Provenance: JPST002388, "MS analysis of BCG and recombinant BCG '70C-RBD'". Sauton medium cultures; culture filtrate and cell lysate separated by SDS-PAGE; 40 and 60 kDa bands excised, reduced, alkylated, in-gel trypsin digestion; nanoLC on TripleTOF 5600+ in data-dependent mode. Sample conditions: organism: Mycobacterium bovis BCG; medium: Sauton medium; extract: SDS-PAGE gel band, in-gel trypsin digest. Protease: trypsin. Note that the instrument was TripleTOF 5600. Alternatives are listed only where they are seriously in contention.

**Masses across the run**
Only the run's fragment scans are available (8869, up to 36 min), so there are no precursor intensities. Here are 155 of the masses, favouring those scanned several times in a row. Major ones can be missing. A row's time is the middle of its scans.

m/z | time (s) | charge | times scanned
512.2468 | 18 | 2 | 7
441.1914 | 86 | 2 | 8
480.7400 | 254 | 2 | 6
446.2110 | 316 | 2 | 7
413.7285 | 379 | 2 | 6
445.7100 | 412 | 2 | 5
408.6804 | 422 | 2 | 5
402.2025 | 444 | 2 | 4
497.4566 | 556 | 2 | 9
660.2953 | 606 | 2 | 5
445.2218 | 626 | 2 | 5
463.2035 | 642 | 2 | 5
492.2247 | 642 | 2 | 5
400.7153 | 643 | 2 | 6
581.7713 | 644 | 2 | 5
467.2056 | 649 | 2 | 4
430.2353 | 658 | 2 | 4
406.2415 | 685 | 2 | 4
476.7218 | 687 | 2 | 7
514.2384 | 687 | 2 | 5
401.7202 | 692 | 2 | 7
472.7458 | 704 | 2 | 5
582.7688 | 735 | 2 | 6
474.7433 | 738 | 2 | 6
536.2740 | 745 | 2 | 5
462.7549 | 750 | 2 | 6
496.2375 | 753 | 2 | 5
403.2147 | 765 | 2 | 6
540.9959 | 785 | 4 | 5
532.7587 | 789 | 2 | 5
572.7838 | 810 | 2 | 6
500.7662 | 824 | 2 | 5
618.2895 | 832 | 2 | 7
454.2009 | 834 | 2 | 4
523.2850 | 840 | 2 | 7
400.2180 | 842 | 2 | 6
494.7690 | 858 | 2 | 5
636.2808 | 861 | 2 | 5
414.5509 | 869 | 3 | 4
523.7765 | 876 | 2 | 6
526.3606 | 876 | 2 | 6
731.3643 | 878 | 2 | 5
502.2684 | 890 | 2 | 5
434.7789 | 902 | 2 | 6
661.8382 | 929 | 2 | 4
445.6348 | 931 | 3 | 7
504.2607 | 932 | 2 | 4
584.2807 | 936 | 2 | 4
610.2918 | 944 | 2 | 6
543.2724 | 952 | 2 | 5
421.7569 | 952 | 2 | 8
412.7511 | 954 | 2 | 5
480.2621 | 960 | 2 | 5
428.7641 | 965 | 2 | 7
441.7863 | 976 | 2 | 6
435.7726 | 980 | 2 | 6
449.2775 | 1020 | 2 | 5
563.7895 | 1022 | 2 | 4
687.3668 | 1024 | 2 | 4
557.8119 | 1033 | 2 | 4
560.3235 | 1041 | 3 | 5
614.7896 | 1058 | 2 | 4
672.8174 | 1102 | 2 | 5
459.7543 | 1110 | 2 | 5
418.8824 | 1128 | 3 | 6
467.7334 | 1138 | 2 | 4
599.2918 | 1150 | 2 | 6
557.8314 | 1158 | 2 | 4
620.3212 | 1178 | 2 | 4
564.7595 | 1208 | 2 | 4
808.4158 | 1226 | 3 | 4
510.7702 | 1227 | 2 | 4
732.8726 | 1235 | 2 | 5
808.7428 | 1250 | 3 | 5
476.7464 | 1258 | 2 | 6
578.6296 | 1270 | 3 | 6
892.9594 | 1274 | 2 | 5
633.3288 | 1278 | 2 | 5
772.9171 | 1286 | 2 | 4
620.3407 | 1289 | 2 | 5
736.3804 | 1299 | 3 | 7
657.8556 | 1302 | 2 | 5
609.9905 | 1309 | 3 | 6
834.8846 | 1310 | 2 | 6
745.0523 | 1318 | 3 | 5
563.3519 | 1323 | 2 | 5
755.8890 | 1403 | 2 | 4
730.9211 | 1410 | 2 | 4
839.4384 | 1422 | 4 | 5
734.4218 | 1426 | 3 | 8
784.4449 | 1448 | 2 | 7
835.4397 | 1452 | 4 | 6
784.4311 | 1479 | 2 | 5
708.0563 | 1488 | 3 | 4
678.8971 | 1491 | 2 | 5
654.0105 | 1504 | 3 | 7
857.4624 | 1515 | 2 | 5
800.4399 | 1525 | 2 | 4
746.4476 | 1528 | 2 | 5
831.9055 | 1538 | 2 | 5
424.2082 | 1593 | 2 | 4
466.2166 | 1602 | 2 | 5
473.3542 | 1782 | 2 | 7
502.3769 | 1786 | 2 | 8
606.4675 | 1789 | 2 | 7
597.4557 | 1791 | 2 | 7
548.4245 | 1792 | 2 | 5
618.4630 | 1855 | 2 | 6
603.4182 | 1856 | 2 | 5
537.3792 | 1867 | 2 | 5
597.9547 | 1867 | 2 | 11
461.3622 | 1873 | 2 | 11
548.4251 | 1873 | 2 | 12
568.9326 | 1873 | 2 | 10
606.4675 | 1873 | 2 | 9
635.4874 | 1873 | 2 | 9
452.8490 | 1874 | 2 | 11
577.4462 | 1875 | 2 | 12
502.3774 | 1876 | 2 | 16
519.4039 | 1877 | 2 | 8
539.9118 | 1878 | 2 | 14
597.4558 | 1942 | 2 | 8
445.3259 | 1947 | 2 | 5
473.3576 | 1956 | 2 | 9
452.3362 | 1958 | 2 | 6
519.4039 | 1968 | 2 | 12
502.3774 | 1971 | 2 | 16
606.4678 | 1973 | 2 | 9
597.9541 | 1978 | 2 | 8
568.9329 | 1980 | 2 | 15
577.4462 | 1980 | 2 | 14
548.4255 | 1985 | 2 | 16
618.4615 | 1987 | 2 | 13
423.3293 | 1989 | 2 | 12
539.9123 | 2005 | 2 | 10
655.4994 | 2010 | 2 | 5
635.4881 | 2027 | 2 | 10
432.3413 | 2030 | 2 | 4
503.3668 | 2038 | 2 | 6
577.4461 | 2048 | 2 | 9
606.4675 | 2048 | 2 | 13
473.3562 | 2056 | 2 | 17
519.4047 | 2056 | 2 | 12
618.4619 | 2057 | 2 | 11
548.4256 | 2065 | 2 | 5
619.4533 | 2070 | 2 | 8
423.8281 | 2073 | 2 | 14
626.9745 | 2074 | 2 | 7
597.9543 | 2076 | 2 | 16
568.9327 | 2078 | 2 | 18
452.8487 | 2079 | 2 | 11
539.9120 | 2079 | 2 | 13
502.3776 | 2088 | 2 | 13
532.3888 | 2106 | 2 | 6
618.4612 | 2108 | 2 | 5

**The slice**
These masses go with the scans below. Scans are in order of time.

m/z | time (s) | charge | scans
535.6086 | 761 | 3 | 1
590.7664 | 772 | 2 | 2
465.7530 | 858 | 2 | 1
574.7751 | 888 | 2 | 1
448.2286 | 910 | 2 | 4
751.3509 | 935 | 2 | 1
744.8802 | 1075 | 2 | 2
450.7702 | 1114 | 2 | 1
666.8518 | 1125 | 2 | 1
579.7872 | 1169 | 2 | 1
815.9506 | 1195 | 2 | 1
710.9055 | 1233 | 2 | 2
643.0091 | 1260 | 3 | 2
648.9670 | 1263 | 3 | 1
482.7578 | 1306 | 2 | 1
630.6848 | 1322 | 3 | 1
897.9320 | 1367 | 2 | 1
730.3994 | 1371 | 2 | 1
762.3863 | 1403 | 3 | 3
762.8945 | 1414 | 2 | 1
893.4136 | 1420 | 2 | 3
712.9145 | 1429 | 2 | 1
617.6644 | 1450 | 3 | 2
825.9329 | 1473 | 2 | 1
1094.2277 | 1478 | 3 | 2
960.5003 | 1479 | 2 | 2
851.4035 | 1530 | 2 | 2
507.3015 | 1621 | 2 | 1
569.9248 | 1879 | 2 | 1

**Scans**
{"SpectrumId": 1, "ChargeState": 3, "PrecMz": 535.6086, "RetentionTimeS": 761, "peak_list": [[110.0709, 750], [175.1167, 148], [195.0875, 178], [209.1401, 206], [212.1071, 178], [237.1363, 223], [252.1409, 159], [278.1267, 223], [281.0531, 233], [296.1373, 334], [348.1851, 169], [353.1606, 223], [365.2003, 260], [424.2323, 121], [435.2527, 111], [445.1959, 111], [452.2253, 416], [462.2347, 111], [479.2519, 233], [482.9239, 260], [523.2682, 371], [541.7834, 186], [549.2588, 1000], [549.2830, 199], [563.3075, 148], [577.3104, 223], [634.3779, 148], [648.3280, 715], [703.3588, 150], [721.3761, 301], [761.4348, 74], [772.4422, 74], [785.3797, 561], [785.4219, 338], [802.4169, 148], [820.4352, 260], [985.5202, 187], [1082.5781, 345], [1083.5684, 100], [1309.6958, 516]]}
Possible peptides:
* SAHGVAPTVHVSASER | 99%
Fragment annotation:
immonium H	110.0709
y1	175.1167
internal-HG	195.0875
internal-VH-CO	209.1401
internal-VH	237.1363
b3-H2O	278.1267
b3	296.1373
b4	353.1606
a5	424.2323
y4-NH3	445.1959
b5	452.2253
y4	462.2347
b10++	479.2519
y14+++	482.9239
b6	523.2682
y10++	541.7834
y5	549.2588
b12-H2O++	563.3075
y11++	577.3104
y6	648.3280
b8-H2O	703.3588
b8	721.3761
y7	785.3797
b9-H2O	802.4169
b9	820.4352
y9	985.5202
y10	1082.5781
y13	1309.6958

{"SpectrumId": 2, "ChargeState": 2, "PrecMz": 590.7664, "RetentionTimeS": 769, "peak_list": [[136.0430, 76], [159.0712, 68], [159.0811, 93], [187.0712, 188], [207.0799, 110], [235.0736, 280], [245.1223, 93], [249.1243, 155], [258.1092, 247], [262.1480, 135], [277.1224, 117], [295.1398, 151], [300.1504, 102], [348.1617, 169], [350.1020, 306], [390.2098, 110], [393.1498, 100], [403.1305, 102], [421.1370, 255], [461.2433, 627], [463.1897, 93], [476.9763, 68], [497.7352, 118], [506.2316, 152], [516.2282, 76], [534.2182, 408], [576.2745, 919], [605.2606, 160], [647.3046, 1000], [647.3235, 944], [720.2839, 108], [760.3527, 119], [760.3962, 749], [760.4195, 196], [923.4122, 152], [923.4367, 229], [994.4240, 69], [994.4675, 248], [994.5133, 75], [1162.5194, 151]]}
Possible peptides:
* ADAM(+31.99)LADAQSR | 90%
Fragment annotation:
b2	187.0712
internal-AM(+31.99)-CO	207.0799
internal-AM(+31.99)	235.0736
y2-NH3	245.1223
b3	258.1092
y2	262.1480
internal-M(+31.99)L	277.1224
internal-AM(+31.99)L	348.1617
internal-DAM(+31.99)	350.1020
y3	390.2098
b4-H2O	403.1305
b4	421.1370
y4	461.2433
internal-DAM(+31.99)L	463.1897
y9++	497.7352
a5	506.2316
b5	534.2182
y5	576.2745
b6	605.2606
y6	647.3046
b7	720.2839
y7	760.3962
y8	923.4367
y9	994.4675

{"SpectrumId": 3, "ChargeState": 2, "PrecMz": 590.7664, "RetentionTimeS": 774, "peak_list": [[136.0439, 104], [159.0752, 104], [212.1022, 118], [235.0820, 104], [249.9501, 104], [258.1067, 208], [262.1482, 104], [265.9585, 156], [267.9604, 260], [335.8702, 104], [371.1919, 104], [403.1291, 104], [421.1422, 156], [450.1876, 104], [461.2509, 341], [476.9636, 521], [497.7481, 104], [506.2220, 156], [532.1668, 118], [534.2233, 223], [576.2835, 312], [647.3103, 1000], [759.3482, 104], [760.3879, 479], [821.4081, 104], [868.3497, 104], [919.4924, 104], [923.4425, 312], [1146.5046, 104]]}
Same precursor as scan 2 and at about the same time. The peaks in common include that scan's b4, b5, y2, y4, y5, y6, y7 and y8.
Possible peptides:
* ADAM(+31.99)LADAQSR | 90%
Fragment annotation:
a2	159.0752
b3	258.1067
y2	262.1482
internal-LADA	371.1919
b4-H2O	403.1291
b4	421.1422
y4	461.2509
b5	534.2233
y5	576.2835
y6	647.3103
y7	760.3879
y8	923.4425

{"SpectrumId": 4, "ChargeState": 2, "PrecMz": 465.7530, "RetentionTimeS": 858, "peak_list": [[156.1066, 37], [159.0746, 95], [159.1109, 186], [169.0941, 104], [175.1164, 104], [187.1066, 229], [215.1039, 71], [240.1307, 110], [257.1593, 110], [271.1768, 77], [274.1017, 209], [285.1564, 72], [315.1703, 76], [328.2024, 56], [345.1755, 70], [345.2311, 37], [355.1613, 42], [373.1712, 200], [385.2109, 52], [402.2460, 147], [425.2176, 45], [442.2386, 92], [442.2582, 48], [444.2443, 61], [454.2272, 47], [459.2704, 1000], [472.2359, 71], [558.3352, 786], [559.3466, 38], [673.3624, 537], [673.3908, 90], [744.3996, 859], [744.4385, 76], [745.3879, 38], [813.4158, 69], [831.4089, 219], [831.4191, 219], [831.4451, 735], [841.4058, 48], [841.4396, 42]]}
Possible peptides:
* VSADVGGGLR | 99%
Fragment annotation:
internal-SA	159.0746
a2	159.1109
b2-H2O	169.0941
y1	175.1164
b2	187.1066
internal-DV	215.1039
b3-H2O	240.1307
y2-NH3	271.1768
internal-SAD	274.1017
internal-GGGL	285.1564
y3-NH3	328.2024
a4	345.1755
y3	345.2311
b4-H2O	355.1613
b4	373.1712
y4	402.2460
y5-NH3	442.2386
a5	444.2443
b5-H2O	454.2272
y5	459.2704
b5	472.2359
y6	558.3352
y7	673.3624
y8	744.3996
y9-H2O	813.4158
y9	831.4191

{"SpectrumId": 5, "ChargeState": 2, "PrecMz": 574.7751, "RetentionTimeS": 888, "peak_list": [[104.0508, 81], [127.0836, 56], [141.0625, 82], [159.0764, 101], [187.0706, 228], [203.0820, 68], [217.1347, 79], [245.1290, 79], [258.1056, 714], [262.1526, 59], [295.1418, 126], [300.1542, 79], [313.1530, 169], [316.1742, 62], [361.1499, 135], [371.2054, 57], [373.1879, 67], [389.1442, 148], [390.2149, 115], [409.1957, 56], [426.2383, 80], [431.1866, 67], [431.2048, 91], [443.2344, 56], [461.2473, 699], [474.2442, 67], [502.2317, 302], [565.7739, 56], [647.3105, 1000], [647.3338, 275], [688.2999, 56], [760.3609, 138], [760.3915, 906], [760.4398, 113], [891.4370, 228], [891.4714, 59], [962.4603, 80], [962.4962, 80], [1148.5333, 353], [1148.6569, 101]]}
Compared with scan 2, the neutral mass is about 31.98 Da lighter. Shared peaks include that scan's b2, b3, y2, y3, y4, y6 and y7. Moved by the same mass: scan 2's b4 to 389.1442, b5 to 502.2317, b7 to 688.2999, y8 to 891.4370.
Possible peptides:
* ADAMLADAQSR | 90%
Fragment annotation:
immonium M	104.0508
a2	159.0764
b2	187.0706
y2-NH3	245.1290
b3	258.1056
y2	262.1526
internal-LAD	300.1542
y3-NH3	373.1879
b4	389.1442
y3	390.2149
y4-H2O	443.2344
y4	461.2473
b5	502.2317
p-H2O++	565.7739
y6	647.3105
b7	688.2999
y7	760.3915
y8	891.4370
y9	962.4603
p	1148.5333

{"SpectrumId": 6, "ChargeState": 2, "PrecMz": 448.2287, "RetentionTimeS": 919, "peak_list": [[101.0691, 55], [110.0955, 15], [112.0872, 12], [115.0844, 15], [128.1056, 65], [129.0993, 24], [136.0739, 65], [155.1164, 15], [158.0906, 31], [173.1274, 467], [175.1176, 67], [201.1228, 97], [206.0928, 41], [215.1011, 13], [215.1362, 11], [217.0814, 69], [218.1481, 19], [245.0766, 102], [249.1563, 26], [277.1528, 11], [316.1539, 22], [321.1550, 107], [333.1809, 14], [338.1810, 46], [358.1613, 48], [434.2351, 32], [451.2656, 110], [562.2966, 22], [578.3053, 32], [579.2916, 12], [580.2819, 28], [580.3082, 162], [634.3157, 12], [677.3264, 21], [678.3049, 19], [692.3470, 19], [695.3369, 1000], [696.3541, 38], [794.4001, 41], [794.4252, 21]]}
Possible peptides:
* TVDELYR | 99%
Fragment annotation:
immonium R-NH3	112.0872
immonium Y	136.0739
y1-NH3	158.0906
a2	173.1274
y1	175.1176
b2	201.1228
internal-VD	215.1011
internal-DE-CO	217.0814
internal-DE	245.0766
internal-LY	277.1528
b3	316.1539
y2-NH3	321.1550
y2	338.1810
internal-DEL	358.1613
y3-NH3	434.2351
y3	451.2656
y4-H2O	562.2966
y4	580.3082
y5-H2O	677.3264
y5-NH3	678.3049
y5	695.3369
y6	794.4001

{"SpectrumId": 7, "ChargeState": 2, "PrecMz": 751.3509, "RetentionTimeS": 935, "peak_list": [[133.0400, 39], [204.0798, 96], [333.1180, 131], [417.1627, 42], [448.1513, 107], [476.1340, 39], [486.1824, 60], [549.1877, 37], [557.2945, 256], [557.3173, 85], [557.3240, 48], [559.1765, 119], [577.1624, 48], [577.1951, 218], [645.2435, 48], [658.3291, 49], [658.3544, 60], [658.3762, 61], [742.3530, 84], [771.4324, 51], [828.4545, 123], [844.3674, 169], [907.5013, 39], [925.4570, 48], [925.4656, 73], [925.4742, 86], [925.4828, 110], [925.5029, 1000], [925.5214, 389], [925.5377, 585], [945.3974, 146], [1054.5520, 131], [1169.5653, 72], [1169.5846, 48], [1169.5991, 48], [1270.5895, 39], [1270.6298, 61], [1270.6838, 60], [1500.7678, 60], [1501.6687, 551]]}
Possible peptides:
* C(+57.02)ATDEPGLTPGVER | 99%
Fragment annotation:
a2	204.0798
b3	333.1180
internal-ATDE	417.1627
b4	448.1513
y5	557.2945
b5-H2O	559.1765
b5	577.1951
y6	658.3544
p-H2O++	742.3530
y7	771.4324
y8	828.4545
b8	844.3674
y9-H2O	907.5013
y9	925.5029
b9	945.3974
y10	1054.5520
y11	1169.5846
y12	1270.6298

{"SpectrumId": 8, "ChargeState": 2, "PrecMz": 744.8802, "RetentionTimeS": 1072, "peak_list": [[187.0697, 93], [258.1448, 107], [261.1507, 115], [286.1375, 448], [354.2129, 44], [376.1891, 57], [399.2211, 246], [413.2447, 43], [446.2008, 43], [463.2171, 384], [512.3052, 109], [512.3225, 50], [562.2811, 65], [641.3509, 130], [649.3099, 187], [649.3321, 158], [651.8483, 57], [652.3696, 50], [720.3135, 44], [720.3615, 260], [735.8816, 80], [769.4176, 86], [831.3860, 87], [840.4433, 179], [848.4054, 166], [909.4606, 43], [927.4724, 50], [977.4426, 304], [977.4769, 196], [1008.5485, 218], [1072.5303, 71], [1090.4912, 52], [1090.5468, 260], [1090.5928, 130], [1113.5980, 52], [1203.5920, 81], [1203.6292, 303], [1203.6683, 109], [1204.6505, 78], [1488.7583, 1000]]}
Possible peptides:
* DAVLLEQASVSDNK | 99%
Fragment annotation:
b2	187.0697
a3	258.1448
y2	261.1507
b3	286.1375
y3	376.1891
b4	399.2211
y4	463.2171
b5	512.3052
y5	562.2811
b6	641.3509
y6	649.3099
y12++	651.8483
y7	720.3615
p-H2O++	735.8816
b7	769.4176
y8-NH3	831.3860
b8	840.4433
y8	848.4054
b9-H2O	909.4606
b9	927.4724
y9	977.4426
b10-H2O	1008.5485
y10-H2O	1072.5303
y10	1090.5468
b11	1113.5980
y11	1203.6292
p	1488.7583

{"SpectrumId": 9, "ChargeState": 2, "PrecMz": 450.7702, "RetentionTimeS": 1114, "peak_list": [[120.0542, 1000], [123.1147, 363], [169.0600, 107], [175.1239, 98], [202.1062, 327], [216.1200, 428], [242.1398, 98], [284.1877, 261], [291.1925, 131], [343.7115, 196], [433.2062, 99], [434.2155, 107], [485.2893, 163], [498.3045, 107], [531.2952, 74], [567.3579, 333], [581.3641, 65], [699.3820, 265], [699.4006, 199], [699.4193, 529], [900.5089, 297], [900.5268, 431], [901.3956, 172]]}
Possible peptides: unidentified

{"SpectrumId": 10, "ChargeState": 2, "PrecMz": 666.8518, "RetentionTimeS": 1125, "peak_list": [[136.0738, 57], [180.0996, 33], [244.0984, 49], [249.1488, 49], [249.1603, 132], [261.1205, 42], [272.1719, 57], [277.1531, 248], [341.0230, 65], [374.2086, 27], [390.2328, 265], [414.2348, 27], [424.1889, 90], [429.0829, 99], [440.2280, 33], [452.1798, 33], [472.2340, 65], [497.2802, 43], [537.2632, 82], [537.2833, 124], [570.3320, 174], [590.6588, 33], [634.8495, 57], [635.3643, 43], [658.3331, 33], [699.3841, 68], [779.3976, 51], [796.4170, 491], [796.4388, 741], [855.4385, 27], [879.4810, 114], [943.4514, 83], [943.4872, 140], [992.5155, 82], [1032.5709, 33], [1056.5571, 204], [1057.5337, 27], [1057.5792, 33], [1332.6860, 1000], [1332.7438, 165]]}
Possible peptides:
* IYLM(+15.99)PEGQLPR | 99%
Fragment annotation:
immonium Y	136.0738
a2	249.1603
y2	272.1719
b2	277.1531
b3	390.2328
internal-YLM(+15.99)	424.1889
y8++	472.2340
b4	537.2833
y5	570.3320
p-CH4SO++	634.8495
p-NH3++	658.3331
y6	699.3841
y7-NH3	779.3976
y7	796.4388
y8	943.4514
y9	1056.5571
p	1332.6860

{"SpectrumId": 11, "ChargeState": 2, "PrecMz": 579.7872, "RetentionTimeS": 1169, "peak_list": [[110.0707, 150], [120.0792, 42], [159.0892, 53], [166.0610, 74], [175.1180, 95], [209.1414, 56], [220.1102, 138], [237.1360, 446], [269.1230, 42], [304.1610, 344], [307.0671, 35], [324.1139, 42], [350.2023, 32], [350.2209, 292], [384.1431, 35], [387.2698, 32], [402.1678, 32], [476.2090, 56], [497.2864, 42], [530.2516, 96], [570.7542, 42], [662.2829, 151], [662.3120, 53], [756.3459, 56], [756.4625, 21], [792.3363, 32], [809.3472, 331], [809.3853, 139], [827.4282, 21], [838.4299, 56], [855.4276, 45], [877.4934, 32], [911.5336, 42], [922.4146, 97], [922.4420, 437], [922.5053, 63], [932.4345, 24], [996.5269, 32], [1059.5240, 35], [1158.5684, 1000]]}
Possible peptides:
* VHLFWGDER | 99%
Fragment annotation:
immonium H	110.0707
immonium F	120.0792
immonium W	159.0892
y1	175.1180
a2	209.1414
b2	237.1360
y2	304.1610
b3	350.2209
y3-NH3	402.1678
y4	476.2090
b4	497.2864
y8++	530.2516
y5	662.2829
y6-NH3	792.3363
y6	809.3472
b7	855.4276
y7	922.4420
p	1158.5684

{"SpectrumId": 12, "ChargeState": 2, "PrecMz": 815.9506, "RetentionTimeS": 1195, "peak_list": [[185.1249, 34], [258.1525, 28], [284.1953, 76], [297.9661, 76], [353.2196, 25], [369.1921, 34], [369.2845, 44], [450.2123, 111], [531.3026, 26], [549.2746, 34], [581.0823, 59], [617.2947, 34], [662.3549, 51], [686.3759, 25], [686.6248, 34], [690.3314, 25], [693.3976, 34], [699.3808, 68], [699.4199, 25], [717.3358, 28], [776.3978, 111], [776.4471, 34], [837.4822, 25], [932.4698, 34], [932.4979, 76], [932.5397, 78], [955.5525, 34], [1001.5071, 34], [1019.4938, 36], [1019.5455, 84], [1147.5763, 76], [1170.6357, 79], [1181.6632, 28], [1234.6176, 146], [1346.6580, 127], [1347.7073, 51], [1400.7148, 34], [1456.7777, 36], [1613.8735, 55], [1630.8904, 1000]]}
Possible peptides:
* IAVLSQSGVNLVM(+15.99)QR | 99%
Fragment annotation:
b2	185.1249
b3	284.1953
y3	450.2123
y4	549.2746
y5	662.3549
y6	776.3978
b9-H2O	837.4822
y8	932.4979
y9-H2O	1001.5071
y9	1019.5455
y10	1147.5763
y11	1234.6176
y12	1347.7073
b14	1456.7777
p	1630.8904

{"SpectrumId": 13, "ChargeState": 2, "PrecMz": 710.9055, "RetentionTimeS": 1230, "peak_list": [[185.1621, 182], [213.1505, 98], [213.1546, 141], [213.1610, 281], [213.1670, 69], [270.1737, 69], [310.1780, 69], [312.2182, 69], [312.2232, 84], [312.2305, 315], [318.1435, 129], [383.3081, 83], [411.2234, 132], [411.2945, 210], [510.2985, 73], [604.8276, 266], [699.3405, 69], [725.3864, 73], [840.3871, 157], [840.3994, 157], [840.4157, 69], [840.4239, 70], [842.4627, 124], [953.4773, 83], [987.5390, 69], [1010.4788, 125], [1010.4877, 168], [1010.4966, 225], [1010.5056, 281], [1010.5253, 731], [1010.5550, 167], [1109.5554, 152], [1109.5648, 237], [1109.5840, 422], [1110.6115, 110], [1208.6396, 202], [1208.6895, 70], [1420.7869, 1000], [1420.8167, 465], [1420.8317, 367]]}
Possible peptides:
* LVVVGLDNTVTYK | 99%
Fragment annotation:
a2	185.1621
b2	213.1610
y2	310.1780
b3	312.2305
y3	411.2234
b4	411.2945
y4	510.2985
y11++	604.8276
y6	725.3864
y7	840.4157
y8	953.4773
y9	1010.5056
y10	1109.5840
y11	1208.6396

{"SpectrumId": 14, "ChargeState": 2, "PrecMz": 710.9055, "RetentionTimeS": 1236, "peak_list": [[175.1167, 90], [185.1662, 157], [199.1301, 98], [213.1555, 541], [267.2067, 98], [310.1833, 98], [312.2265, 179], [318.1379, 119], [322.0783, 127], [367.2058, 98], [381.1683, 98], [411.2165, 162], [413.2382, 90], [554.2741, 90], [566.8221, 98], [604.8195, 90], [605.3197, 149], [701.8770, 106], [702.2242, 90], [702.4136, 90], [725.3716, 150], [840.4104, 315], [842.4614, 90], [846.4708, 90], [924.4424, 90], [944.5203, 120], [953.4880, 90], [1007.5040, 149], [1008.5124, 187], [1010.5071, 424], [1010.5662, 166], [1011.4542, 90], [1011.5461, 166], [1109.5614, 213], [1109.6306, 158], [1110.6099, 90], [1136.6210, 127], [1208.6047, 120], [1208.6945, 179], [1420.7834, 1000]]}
The same precursor as scan 13 and at about the same time. Shared peaks include that scan's b3, y3, y6, y7, y8, y9, y10 and y11++.
Possible peptides:
* LVVVGLDNTVTYK | 99%
Fragment annotation:
a2	185.1662
b2	213.1555
b3	312.2265
y3	411.2165
y11++	604.8195
y6	725.3716
y7	840.4104
y8	953.4880
y9	1010.5071
b10	1010.5662
y10	1109.5614
p	1420.7834

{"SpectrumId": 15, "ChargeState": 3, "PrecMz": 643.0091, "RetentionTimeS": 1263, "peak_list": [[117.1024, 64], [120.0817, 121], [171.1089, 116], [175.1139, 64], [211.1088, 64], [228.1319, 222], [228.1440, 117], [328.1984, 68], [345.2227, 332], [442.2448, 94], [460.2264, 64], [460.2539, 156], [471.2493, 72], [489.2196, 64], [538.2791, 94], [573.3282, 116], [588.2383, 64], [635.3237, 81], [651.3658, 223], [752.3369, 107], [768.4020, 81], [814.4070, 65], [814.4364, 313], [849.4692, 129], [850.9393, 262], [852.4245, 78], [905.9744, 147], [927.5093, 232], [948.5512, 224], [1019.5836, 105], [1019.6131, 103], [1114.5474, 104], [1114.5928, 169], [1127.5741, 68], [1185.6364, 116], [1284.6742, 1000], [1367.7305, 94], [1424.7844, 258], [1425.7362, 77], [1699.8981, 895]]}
Possible peptides:
* VQFQGGGPHAVYLLDGLR | 99%
Fragment annotation:
immonium F	120.0817
b2-NH3	211.1088
b2	228.1319
y3-NH3	328.1984
y3	345.2227
y4-H2O	442.2448
y4	460.2539
y5	573.3282
y15-NH3++	768.4020
y7	849.4692
y17-NH3++	905.9744
y8	948.5512
y9	1019.5836
y13	1367.7305
y14	1424.7844
y16	1699.8981

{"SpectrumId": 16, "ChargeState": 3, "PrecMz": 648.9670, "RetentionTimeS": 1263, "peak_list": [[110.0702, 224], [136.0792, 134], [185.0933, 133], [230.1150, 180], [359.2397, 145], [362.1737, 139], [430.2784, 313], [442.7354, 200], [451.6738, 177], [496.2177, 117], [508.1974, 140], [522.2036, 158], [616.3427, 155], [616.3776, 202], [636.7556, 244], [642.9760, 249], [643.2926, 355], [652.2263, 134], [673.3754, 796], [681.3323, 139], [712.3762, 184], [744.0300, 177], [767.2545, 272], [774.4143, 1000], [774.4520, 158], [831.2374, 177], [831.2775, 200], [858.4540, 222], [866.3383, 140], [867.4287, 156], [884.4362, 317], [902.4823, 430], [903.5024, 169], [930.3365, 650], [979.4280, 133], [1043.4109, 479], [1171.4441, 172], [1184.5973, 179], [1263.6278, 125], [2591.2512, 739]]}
Possible peptides:
* DDGM(+15.99)HGSDVIQTGWALAR | 90%
Fragment annotation:
immonium H	110.0702
internal-QT	230.1150
y3	359.2397
y4	430.2784
y8-H2O++	442.7354
b10++	522.2036
b12++	636.7556
p-H2O+++	642.9760
p-NH3+++	643.2926
b7-CH4SO	652.2263
y6	673.3754
b8-CH4SO	767.2545
y7	774.4143
y8	902.4823
b9	930.3365
b10	1043.4109

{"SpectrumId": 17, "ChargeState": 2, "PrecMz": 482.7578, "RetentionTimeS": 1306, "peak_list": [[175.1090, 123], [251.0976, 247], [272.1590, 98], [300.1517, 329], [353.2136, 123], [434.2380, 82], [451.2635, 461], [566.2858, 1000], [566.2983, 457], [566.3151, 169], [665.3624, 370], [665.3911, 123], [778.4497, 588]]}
Possible peptides:
* ADLVDYLR | 99%
Fragment annotation:
a3	272.1590
b3	300.1517
y3-NH3	434.2380
y3	451.2635
y4	566.2983
y5	665.3624
y6	778.4497

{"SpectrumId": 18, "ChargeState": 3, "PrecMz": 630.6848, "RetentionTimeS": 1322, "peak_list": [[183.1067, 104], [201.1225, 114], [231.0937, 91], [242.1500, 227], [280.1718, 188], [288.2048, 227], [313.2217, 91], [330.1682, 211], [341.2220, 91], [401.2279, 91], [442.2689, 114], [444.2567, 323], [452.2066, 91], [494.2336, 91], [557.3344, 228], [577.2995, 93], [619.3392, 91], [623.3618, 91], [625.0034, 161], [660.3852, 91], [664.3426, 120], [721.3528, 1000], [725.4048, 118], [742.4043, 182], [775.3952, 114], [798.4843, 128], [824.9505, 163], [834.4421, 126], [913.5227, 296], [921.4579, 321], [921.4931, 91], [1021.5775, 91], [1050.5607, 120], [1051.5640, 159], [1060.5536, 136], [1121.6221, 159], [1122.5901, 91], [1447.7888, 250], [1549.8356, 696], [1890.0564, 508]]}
Possible peptides:
* AGLVTEVVAHDQLLPTAR | 99%
Fragment annotation:
b3	242.1500
a4	313.2217
internal-VTE	330.1682
b4	341.2220
b5	442.2689
y4	444.2567
internal-HDQL	494.2336
y5	557.3344
p-NH3+++	625.0034
y12++	660.3852
y7	798.4843
y15++	824.9505
y8	913.5227
y9	1050.5607
y10	1121.6221
y14	1549.8356
p	1890.0564

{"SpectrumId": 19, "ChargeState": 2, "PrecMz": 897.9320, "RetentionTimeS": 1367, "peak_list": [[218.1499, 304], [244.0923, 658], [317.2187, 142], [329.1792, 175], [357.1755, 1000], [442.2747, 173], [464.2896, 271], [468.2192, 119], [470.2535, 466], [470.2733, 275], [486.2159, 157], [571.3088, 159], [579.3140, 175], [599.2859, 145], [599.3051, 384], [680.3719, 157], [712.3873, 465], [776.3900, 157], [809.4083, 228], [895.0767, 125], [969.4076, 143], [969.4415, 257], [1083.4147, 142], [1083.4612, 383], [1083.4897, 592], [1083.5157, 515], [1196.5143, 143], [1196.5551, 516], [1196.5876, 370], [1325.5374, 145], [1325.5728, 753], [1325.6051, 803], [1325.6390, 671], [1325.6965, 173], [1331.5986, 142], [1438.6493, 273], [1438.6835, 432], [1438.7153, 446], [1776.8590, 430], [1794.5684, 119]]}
Possible peptides:
* DGALIELNC(+57.02)ETDFVAK | 99%
Fragment annotation:
y2	218.1499
b3	244.0923
y3	317.2187
a4	329.1792
b4	357.1755
y4	464.2896
b5	470.2535
a6	571.3088
y5	579.3140
b6	599.3051
y6	680.3719
b7	712.3873
y13++	776.3900
y7	809.4083
y8	969.4415
y9	1083.4897
y10	1196.5551
y11	1325.6051
b12	1331.5986
y12	1438.6835

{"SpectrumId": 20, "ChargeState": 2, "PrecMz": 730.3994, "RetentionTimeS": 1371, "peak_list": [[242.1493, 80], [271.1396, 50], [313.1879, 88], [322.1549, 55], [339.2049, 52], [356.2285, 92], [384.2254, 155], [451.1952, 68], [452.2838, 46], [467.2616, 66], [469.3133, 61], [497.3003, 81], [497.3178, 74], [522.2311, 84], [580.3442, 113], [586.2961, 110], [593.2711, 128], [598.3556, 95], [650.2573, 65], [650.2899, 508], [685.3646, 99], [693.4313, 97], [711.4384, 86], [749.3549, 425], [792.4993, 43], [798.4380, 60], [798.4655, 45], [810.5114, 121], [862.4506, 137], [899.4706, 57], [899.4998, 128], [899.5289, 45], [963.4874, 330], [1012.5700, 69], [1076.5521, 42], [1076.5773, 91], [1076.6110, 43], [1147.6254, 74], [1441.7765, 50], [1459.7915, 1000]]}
Possible peptides:
* AGIAALTLVGAAEM(+15.99)R | 99%
Fragment annotation:
b3	242.1493
b4	313.1879
y2	322.1549
a5	356.2285
b5	384.2254
y3	451.1952
a6	469.3133
b6	497.3003
y4	522.2311
b7-H2O	580.3442
y6-CH4SO	586.2961
y5	593.2711
b7	598.3556
y6	650.2899
y7-CH4SO	685.3646
b8-H2O	693.4313
b8	711.4384
y7	749.3549
b9-H2O	792.4993
b9	810.5114
y8	862.4506
y9-CH4SO	899.4998
y9	963.4874
y10	1076.5773
y11	1147.6254
p	1459.7915

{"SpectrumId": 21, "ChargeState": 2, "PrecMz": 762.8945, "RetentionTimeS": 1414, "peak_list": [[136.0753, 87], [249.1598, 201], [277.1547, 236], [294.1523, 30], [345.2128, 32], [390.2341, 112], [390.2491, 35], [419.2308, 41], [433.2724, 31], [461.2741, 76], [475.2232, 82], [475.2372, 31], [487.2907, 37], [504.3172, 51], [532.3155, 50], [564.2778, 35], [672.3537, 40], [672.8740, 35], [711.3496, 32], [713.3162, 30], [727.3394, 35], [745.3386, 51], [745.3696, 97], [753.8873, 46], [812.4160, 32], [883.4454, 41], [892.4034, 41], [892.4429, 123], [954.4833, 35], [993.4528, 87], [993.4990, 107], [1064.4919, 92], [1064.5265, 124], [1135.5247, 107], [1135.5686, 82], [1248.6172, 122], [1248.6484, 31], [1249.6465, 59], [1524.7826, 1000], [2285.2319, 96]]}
Possible peptides:
* YLLAATFGNVHGVY | 99%
Fragment annotation:
immonium Y	136.0753
a2	249.1598
b2	277.1547
b3	390.2341
b4	461.2741
y4	475.2232
a5	504.3172
b5	532.3155
b13++	672.3537
y7	745.3696
p-H2O++	753.8873
y8	892.4429
y10	1064.5265
y11	1135.5686
y12	1248.6484
p	1524.7826

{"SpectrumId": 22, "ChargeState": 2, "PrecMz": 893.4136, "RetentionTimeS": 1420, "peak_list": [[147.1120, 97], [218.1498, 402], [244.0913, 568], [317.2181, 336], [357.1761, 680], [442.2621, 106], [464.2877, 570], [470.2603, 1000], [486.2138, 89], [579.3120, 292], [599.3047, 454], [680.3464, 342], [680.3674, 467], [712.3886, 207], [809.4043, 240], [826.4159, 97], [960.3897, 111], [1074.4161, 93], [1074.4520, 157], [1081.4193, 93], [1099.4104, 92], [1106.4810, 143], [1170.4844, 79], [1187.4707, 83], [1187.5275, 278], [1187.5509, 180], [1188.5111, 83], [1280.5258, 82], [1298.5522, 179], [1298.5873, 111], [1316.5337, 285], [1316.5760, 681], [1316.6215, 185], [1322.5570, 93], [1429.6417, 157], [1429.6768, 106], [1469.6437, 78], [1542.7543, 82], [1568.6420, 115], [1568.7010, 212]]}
Against scan 19, this peptide measures about 9.04 Da lighter. The peaks in common include scan 19's b6, b7, y2, y3, y4, y5, y6 and y7. Moved by the same mass: that scan's b12 to 1322.5570, y8 to 960.3897, y9 to 1074.4520, y10 to 1187.5275, y11 to 1316.5760.
Possible peptides:
* DGALIELNC(+47.98)ETDFVAK | 90%
Fragment annotation:
y1	147.1120
y2	218.1498
b3	244.0913
y3	317.2181
b4	357.1761
y4	464.2877
b5	470.2603
y5	579.3120
b6	599.3047
y6	680.3674
b7	712.3886
y7	809.4043
b8	826.4159
y8	960.3897
y9	1074.4520
b10	1106.4810
y10-NH3	1170.4844
y10	1187.5275
y11-H2O	1298.5522
y11	1316.5760
b12	1322.5570
y12	1429.6417
y13	1542.7543
b14	1568.7010

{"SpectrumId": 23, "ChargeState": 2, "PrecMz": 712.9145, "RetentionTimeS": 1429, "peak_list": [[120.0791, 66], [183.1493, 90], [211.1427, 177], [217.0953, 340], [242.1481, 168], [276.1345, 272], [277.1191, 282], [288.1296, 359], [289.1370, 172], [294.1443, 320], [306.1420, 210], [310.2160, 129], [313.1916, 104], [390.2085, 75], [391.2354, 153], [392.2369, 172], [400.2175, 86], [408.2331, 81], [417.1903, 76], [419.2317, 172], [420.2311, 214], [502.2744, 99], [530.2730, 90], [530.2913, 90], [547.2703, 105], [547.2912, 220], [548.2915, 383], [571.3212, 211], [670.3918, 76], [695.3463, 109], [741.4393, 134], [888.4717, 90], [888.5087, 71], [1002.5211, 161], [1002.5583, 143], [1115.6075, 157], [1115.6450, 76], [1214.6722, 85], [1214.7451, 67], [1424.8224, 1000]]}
Possible peptides:
* PIVINFAVPIADR | 99%
Fragment annotation:
immonium F	120.0791
a2	183.1493
b2	211.1427
b3	310.2160
y5	571.3212
y6	670.3918
y7	741.4393
y8	888.5087
y9	1002.5211
y10	1115.6075
y11	1214.6722
p	1424.8224

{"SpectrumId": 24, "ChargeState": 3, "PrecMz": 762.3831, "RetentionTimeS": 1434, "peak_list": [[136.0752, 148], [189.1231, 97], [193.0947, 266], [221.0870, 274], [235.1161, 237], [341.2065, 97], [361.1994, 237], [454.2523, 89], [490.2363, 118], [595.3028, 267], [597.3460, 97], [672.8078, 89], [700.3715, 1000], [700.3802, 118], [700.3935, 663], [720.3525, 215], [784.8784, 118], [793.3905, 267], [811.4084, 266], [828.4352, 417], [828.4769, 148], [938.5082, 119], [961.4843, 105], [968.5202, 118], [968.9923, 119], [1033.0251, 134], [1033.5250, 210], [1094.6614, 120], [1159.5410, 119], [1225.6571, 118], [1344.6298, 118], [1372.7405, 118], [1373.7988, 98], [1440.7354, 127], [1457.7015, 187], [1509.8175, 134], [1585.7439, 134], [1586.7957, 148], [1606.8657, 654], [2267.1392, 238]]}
Possible peptides:
* GYEETVPHFVNALQPIEWR | 99%
Fragment annotation:
immonium Y	136.0752
a2	193.0947
y2	361.1994
y3	490.2363
internal-PHFVN	595.3028
b12++	672.8078
y5	700.3802
b13-H2O++	720.3525
b14-NH3++	784.8784
b14++	793.3905
y6-NH3	811.4084
y6	828.4352
y16++	968.5202
y17++	1033.0251
y17++ isotope	1033.5250
b10	1159.5410
y10	1225.6571
b12	1344.6298
y11	1372.7405
b13	1457.7015
y12	1509.8175
b14	1585.7439
y13	1606.8657

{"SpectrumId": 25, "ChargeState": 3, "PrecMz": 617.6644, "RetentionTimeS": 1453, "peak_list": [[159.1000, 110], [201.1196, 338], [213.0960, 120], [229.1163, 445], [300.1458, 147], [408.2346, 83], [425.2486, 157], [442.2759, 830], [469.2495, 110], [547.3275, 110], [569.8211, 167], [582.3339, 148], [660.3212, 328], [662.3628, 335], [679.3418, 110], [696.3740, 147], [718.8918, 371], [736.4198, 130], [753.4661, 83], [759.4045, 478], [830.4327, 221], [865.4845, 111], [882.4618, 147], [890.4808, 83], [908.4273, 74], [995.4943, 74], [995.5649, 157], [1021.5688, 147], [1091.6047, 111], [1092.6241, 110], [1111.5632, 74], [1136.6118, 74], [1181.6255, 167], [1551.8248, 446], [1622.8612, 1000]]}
Possible peptides:
* DLADIWPVIDRDPAVR | 90%
Fragment annotation:
a2	201.1196
b2	229.1163
y4-NH3	425.2486
y4	442.2759
y11++	662.3628
y6-NH3	696.3740
y12++	718.8918
b15-NH3++	830.4327
y13	1551.8248
y14	1622.8612

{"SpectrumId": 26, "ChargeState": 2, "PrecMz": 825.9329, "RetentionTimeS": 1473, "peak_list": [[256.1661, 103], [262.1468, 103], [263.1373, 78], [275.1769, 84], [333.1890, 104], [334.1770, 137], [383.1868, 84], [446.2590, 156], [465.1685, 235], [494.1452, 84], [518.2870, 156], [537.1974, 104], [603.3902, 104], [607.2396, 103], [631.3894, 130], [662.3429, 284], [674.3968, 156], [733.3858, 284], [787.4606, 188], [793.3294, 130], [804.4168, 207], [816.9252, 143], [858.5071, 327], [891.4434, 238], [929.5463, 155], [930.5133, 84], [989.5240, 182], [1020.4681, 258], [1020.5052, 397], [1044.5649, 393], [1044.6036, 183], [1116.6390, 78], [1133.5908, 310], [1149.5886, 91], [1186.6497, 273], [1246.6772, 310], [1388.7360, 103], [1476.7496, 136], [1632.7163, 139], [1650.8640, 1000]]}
Possible peptides:
* VYAALLESAASELASR | 90%
Fragment annotation:
internal-AAL	256.1661
y2	262.1468
b2	263.1373
y3	333.1890
b3	334.1770
b5	518.2870
b6	631.3894
y6	662.3429
y7	733.3858
y8	804.4168
p-H2O++	816.9252
y9	891.4434
b10	989.5240
y10	1020.5052
y11	1133.5908
y12	1246.6772
y14	1388.7360
b15	1476.7496
p	1650.8640

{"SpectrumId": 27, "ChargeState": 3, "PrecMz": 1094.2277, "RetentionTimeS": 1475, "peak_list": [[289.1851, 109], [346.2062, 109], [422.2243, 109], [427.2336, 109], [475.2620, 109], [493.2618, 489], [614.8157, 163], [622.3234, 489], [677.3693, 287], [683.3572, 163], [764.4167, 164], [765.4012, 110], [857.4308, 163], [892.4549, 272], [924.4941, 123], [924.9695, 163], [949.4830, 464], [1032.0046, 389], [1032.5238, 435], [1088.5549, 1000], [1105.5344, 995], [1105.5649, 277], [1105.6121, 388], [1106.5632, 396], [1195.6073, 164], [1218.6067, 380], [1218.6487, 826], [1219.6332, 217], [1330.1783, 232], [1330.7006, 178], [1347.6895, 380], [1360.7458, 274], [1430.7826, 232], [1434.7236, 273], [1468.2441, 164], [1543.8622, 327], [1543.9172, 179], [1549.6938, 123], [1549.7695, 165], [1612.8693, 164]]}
Possible peptides:
* HNVAAALSGAGPSLIALSTDSELPTDAVEFGAAK | 90%
Fragment annotation:
y3	289.1851
y4	346.2062
b14-H2O++	614.8157
y6	622.3234
b7	677.3693
b8	764.4167
b10	892.4549
b11	949.4830
b22++	1032.0046
b23++	1088.5549
y11	1105.5649
y12	1218.6487
b28++	1330.1783
y13	1347.6895
b16	1430.7826
y14	1434.7236
b30++	1468.2441
b17	1543.8622
b18-H2O	1612.8693

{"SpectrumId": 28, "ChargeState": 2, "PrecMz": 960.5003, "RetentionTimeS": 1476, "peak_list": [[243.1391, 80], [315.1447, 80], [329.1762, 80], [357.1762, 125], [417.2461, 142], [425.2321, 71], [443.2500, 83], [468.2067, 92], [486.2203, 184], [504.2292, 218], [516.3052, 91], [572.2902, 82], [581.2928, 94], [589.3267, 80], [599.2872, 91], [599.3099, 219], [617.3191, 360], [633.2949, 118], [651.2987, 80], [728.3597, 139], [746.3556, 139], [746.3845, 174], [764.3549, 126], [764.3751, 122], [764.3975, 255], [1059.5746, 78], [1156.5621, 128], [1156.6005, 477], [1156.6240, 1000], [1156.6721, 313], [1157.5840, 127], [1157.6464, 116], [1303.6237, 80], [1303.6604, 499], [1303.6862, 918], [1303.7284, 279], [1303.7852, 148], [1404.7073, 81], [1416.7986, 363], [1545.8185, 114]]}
Possible peptides:
* SSSIEIFPDSDILVAAAGK | 90%
Fragment annotation:
y4-NH3	329.1762
b4-H2O	357.1762
y5	417.2461
internal-SIEI	443.2500
b5-H2O	486.2203
b5	504.2292
y6	516.3052
b6-H2O	599.3099
b6	617.3191
b7-H2O	746.3845
b7	764.3751
y15-H2O++	764.3975
y11	1059.5746
y12	1156.6240
y13	1303.6862
b13	1404.7073
y14	1416.7986
y15	1545.8185

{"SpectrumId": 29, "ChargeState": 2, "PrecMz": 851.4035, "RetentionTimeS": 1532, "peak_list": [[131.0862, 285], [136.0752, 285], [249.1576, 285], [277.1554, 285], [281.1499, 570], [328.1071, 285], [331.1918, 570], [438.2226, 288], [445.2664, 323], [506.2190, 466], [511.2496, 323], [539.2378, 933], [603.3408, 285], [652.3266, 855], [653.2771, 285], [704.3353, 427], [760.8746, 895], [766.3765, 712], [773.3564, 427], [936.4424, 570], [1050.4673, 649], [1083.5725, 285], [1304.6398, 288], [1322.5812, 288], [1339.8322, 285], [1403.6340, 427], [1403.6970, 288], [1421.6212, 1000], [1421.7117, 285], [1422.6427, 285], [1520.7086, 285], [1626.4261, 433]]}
Possible peptides:
* LYDFINPDDQTVVY | 90%
Fragment annotation:
immonium Y	136.0752
a2	249.1576
b2	277.1554
y2	281.1499
b5	652.3266
b6	766.3765
y8	936.4424
y9	1050.4673
b11	1322.5812
b12-H2O	1403.6340
b13	1520.7086

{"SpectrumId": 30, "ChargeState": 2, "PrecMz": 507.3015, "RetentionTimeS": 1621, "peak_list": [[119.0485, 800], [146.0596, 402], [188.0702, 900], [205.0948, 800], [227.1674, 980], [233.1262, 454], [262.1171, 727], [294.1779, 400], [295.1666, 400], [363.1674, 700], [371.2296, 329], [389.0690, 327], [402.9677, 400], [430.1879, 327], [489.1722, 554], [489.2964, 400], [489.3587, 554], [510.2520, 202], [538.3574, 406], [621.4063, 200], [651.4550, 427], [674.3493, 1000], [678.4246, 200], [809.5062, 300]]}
Possible peptides:
* LLLPTITGW | 98%
Fragment annotation:
y1	205.0948
y2	262.1171
y3	363.1674
b5	538.3574
b6	651.4550
y6	674.3493
b8	809.5062

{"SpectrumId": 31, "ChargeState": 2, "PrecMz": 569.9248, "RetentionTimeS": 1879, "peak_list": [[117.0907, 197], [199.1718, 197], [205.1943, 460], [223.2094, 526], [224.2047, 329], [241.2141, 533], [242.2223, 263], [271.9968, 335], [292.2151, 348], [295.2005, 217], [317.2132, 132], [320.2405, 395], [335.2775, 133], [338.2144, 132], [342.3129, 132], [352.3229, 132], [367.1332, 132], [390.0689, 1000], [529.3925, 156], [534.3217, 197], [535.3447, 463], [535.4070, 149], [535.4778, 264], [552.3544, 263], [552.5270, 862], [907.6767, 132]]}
Possible peptides: no reliable match

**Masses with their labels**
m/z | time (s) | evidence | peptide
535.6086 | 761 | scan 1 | SAHGVAPTVHVSASER
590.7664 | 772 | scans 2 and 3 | ADAM(+31.99)LADAQSR
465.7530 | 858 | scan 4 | VSADVGGGLR
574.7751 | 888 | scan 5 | ADAMLADAQSR
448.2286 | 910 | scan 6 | TVDELYR
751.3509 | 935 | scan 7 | C(+57.02)ATDEPGLTPGVER
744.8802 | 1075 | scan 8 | DAVLLEQASVSDNK
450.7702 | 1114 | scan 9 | unknown
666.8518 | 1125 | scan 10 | IYLM(+15.99)PEGQLPR
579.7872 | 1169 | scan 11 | VHLFWGDER
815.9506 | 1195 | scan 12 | IAVLSQSGVNLVM(+15.99)QR
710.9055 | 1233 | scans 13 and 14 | LVVVGLDNTVTYK
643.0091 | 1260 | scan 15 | VQFQGGGPHAVYLLDGLR
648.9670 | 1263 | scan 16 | DDGM(+15.99)HGSDVIQTGWALAR
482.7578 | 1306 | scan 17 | ADLVDYLR
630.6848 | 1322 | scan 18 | AGLVTEVVAHDQLLPTAR
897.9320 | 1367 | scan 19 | DGALIELNC(+57.02)ETDFVAK
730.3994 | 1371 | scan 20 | AGIAALTLVGAAEM(+15.99)R
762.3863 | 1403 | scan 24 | GYEETVPHFVNALQPIEWR
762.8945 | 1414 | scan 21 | YLLAATFGNVHGVY
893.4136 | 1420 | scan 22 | DGALIELNC(+47.98)ETDFVAK
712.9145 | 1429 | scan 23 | PIVINFAVPIADR
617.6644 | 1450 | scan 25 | DLADIWPVIDRDPAVR
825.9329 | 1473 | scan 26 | VYAALLESAASELASR
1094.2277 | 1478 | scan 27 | HNVAAALSGAGPSLIALSTDSELPTDAVEFGAAK
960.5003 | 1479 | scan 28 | SSSIEIFPDSDILVAAAGK
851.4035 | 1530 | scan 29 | LYDFINPDDQTVVY
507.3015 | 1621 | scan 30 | LLLPTITGW
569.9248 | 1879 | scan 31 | unknown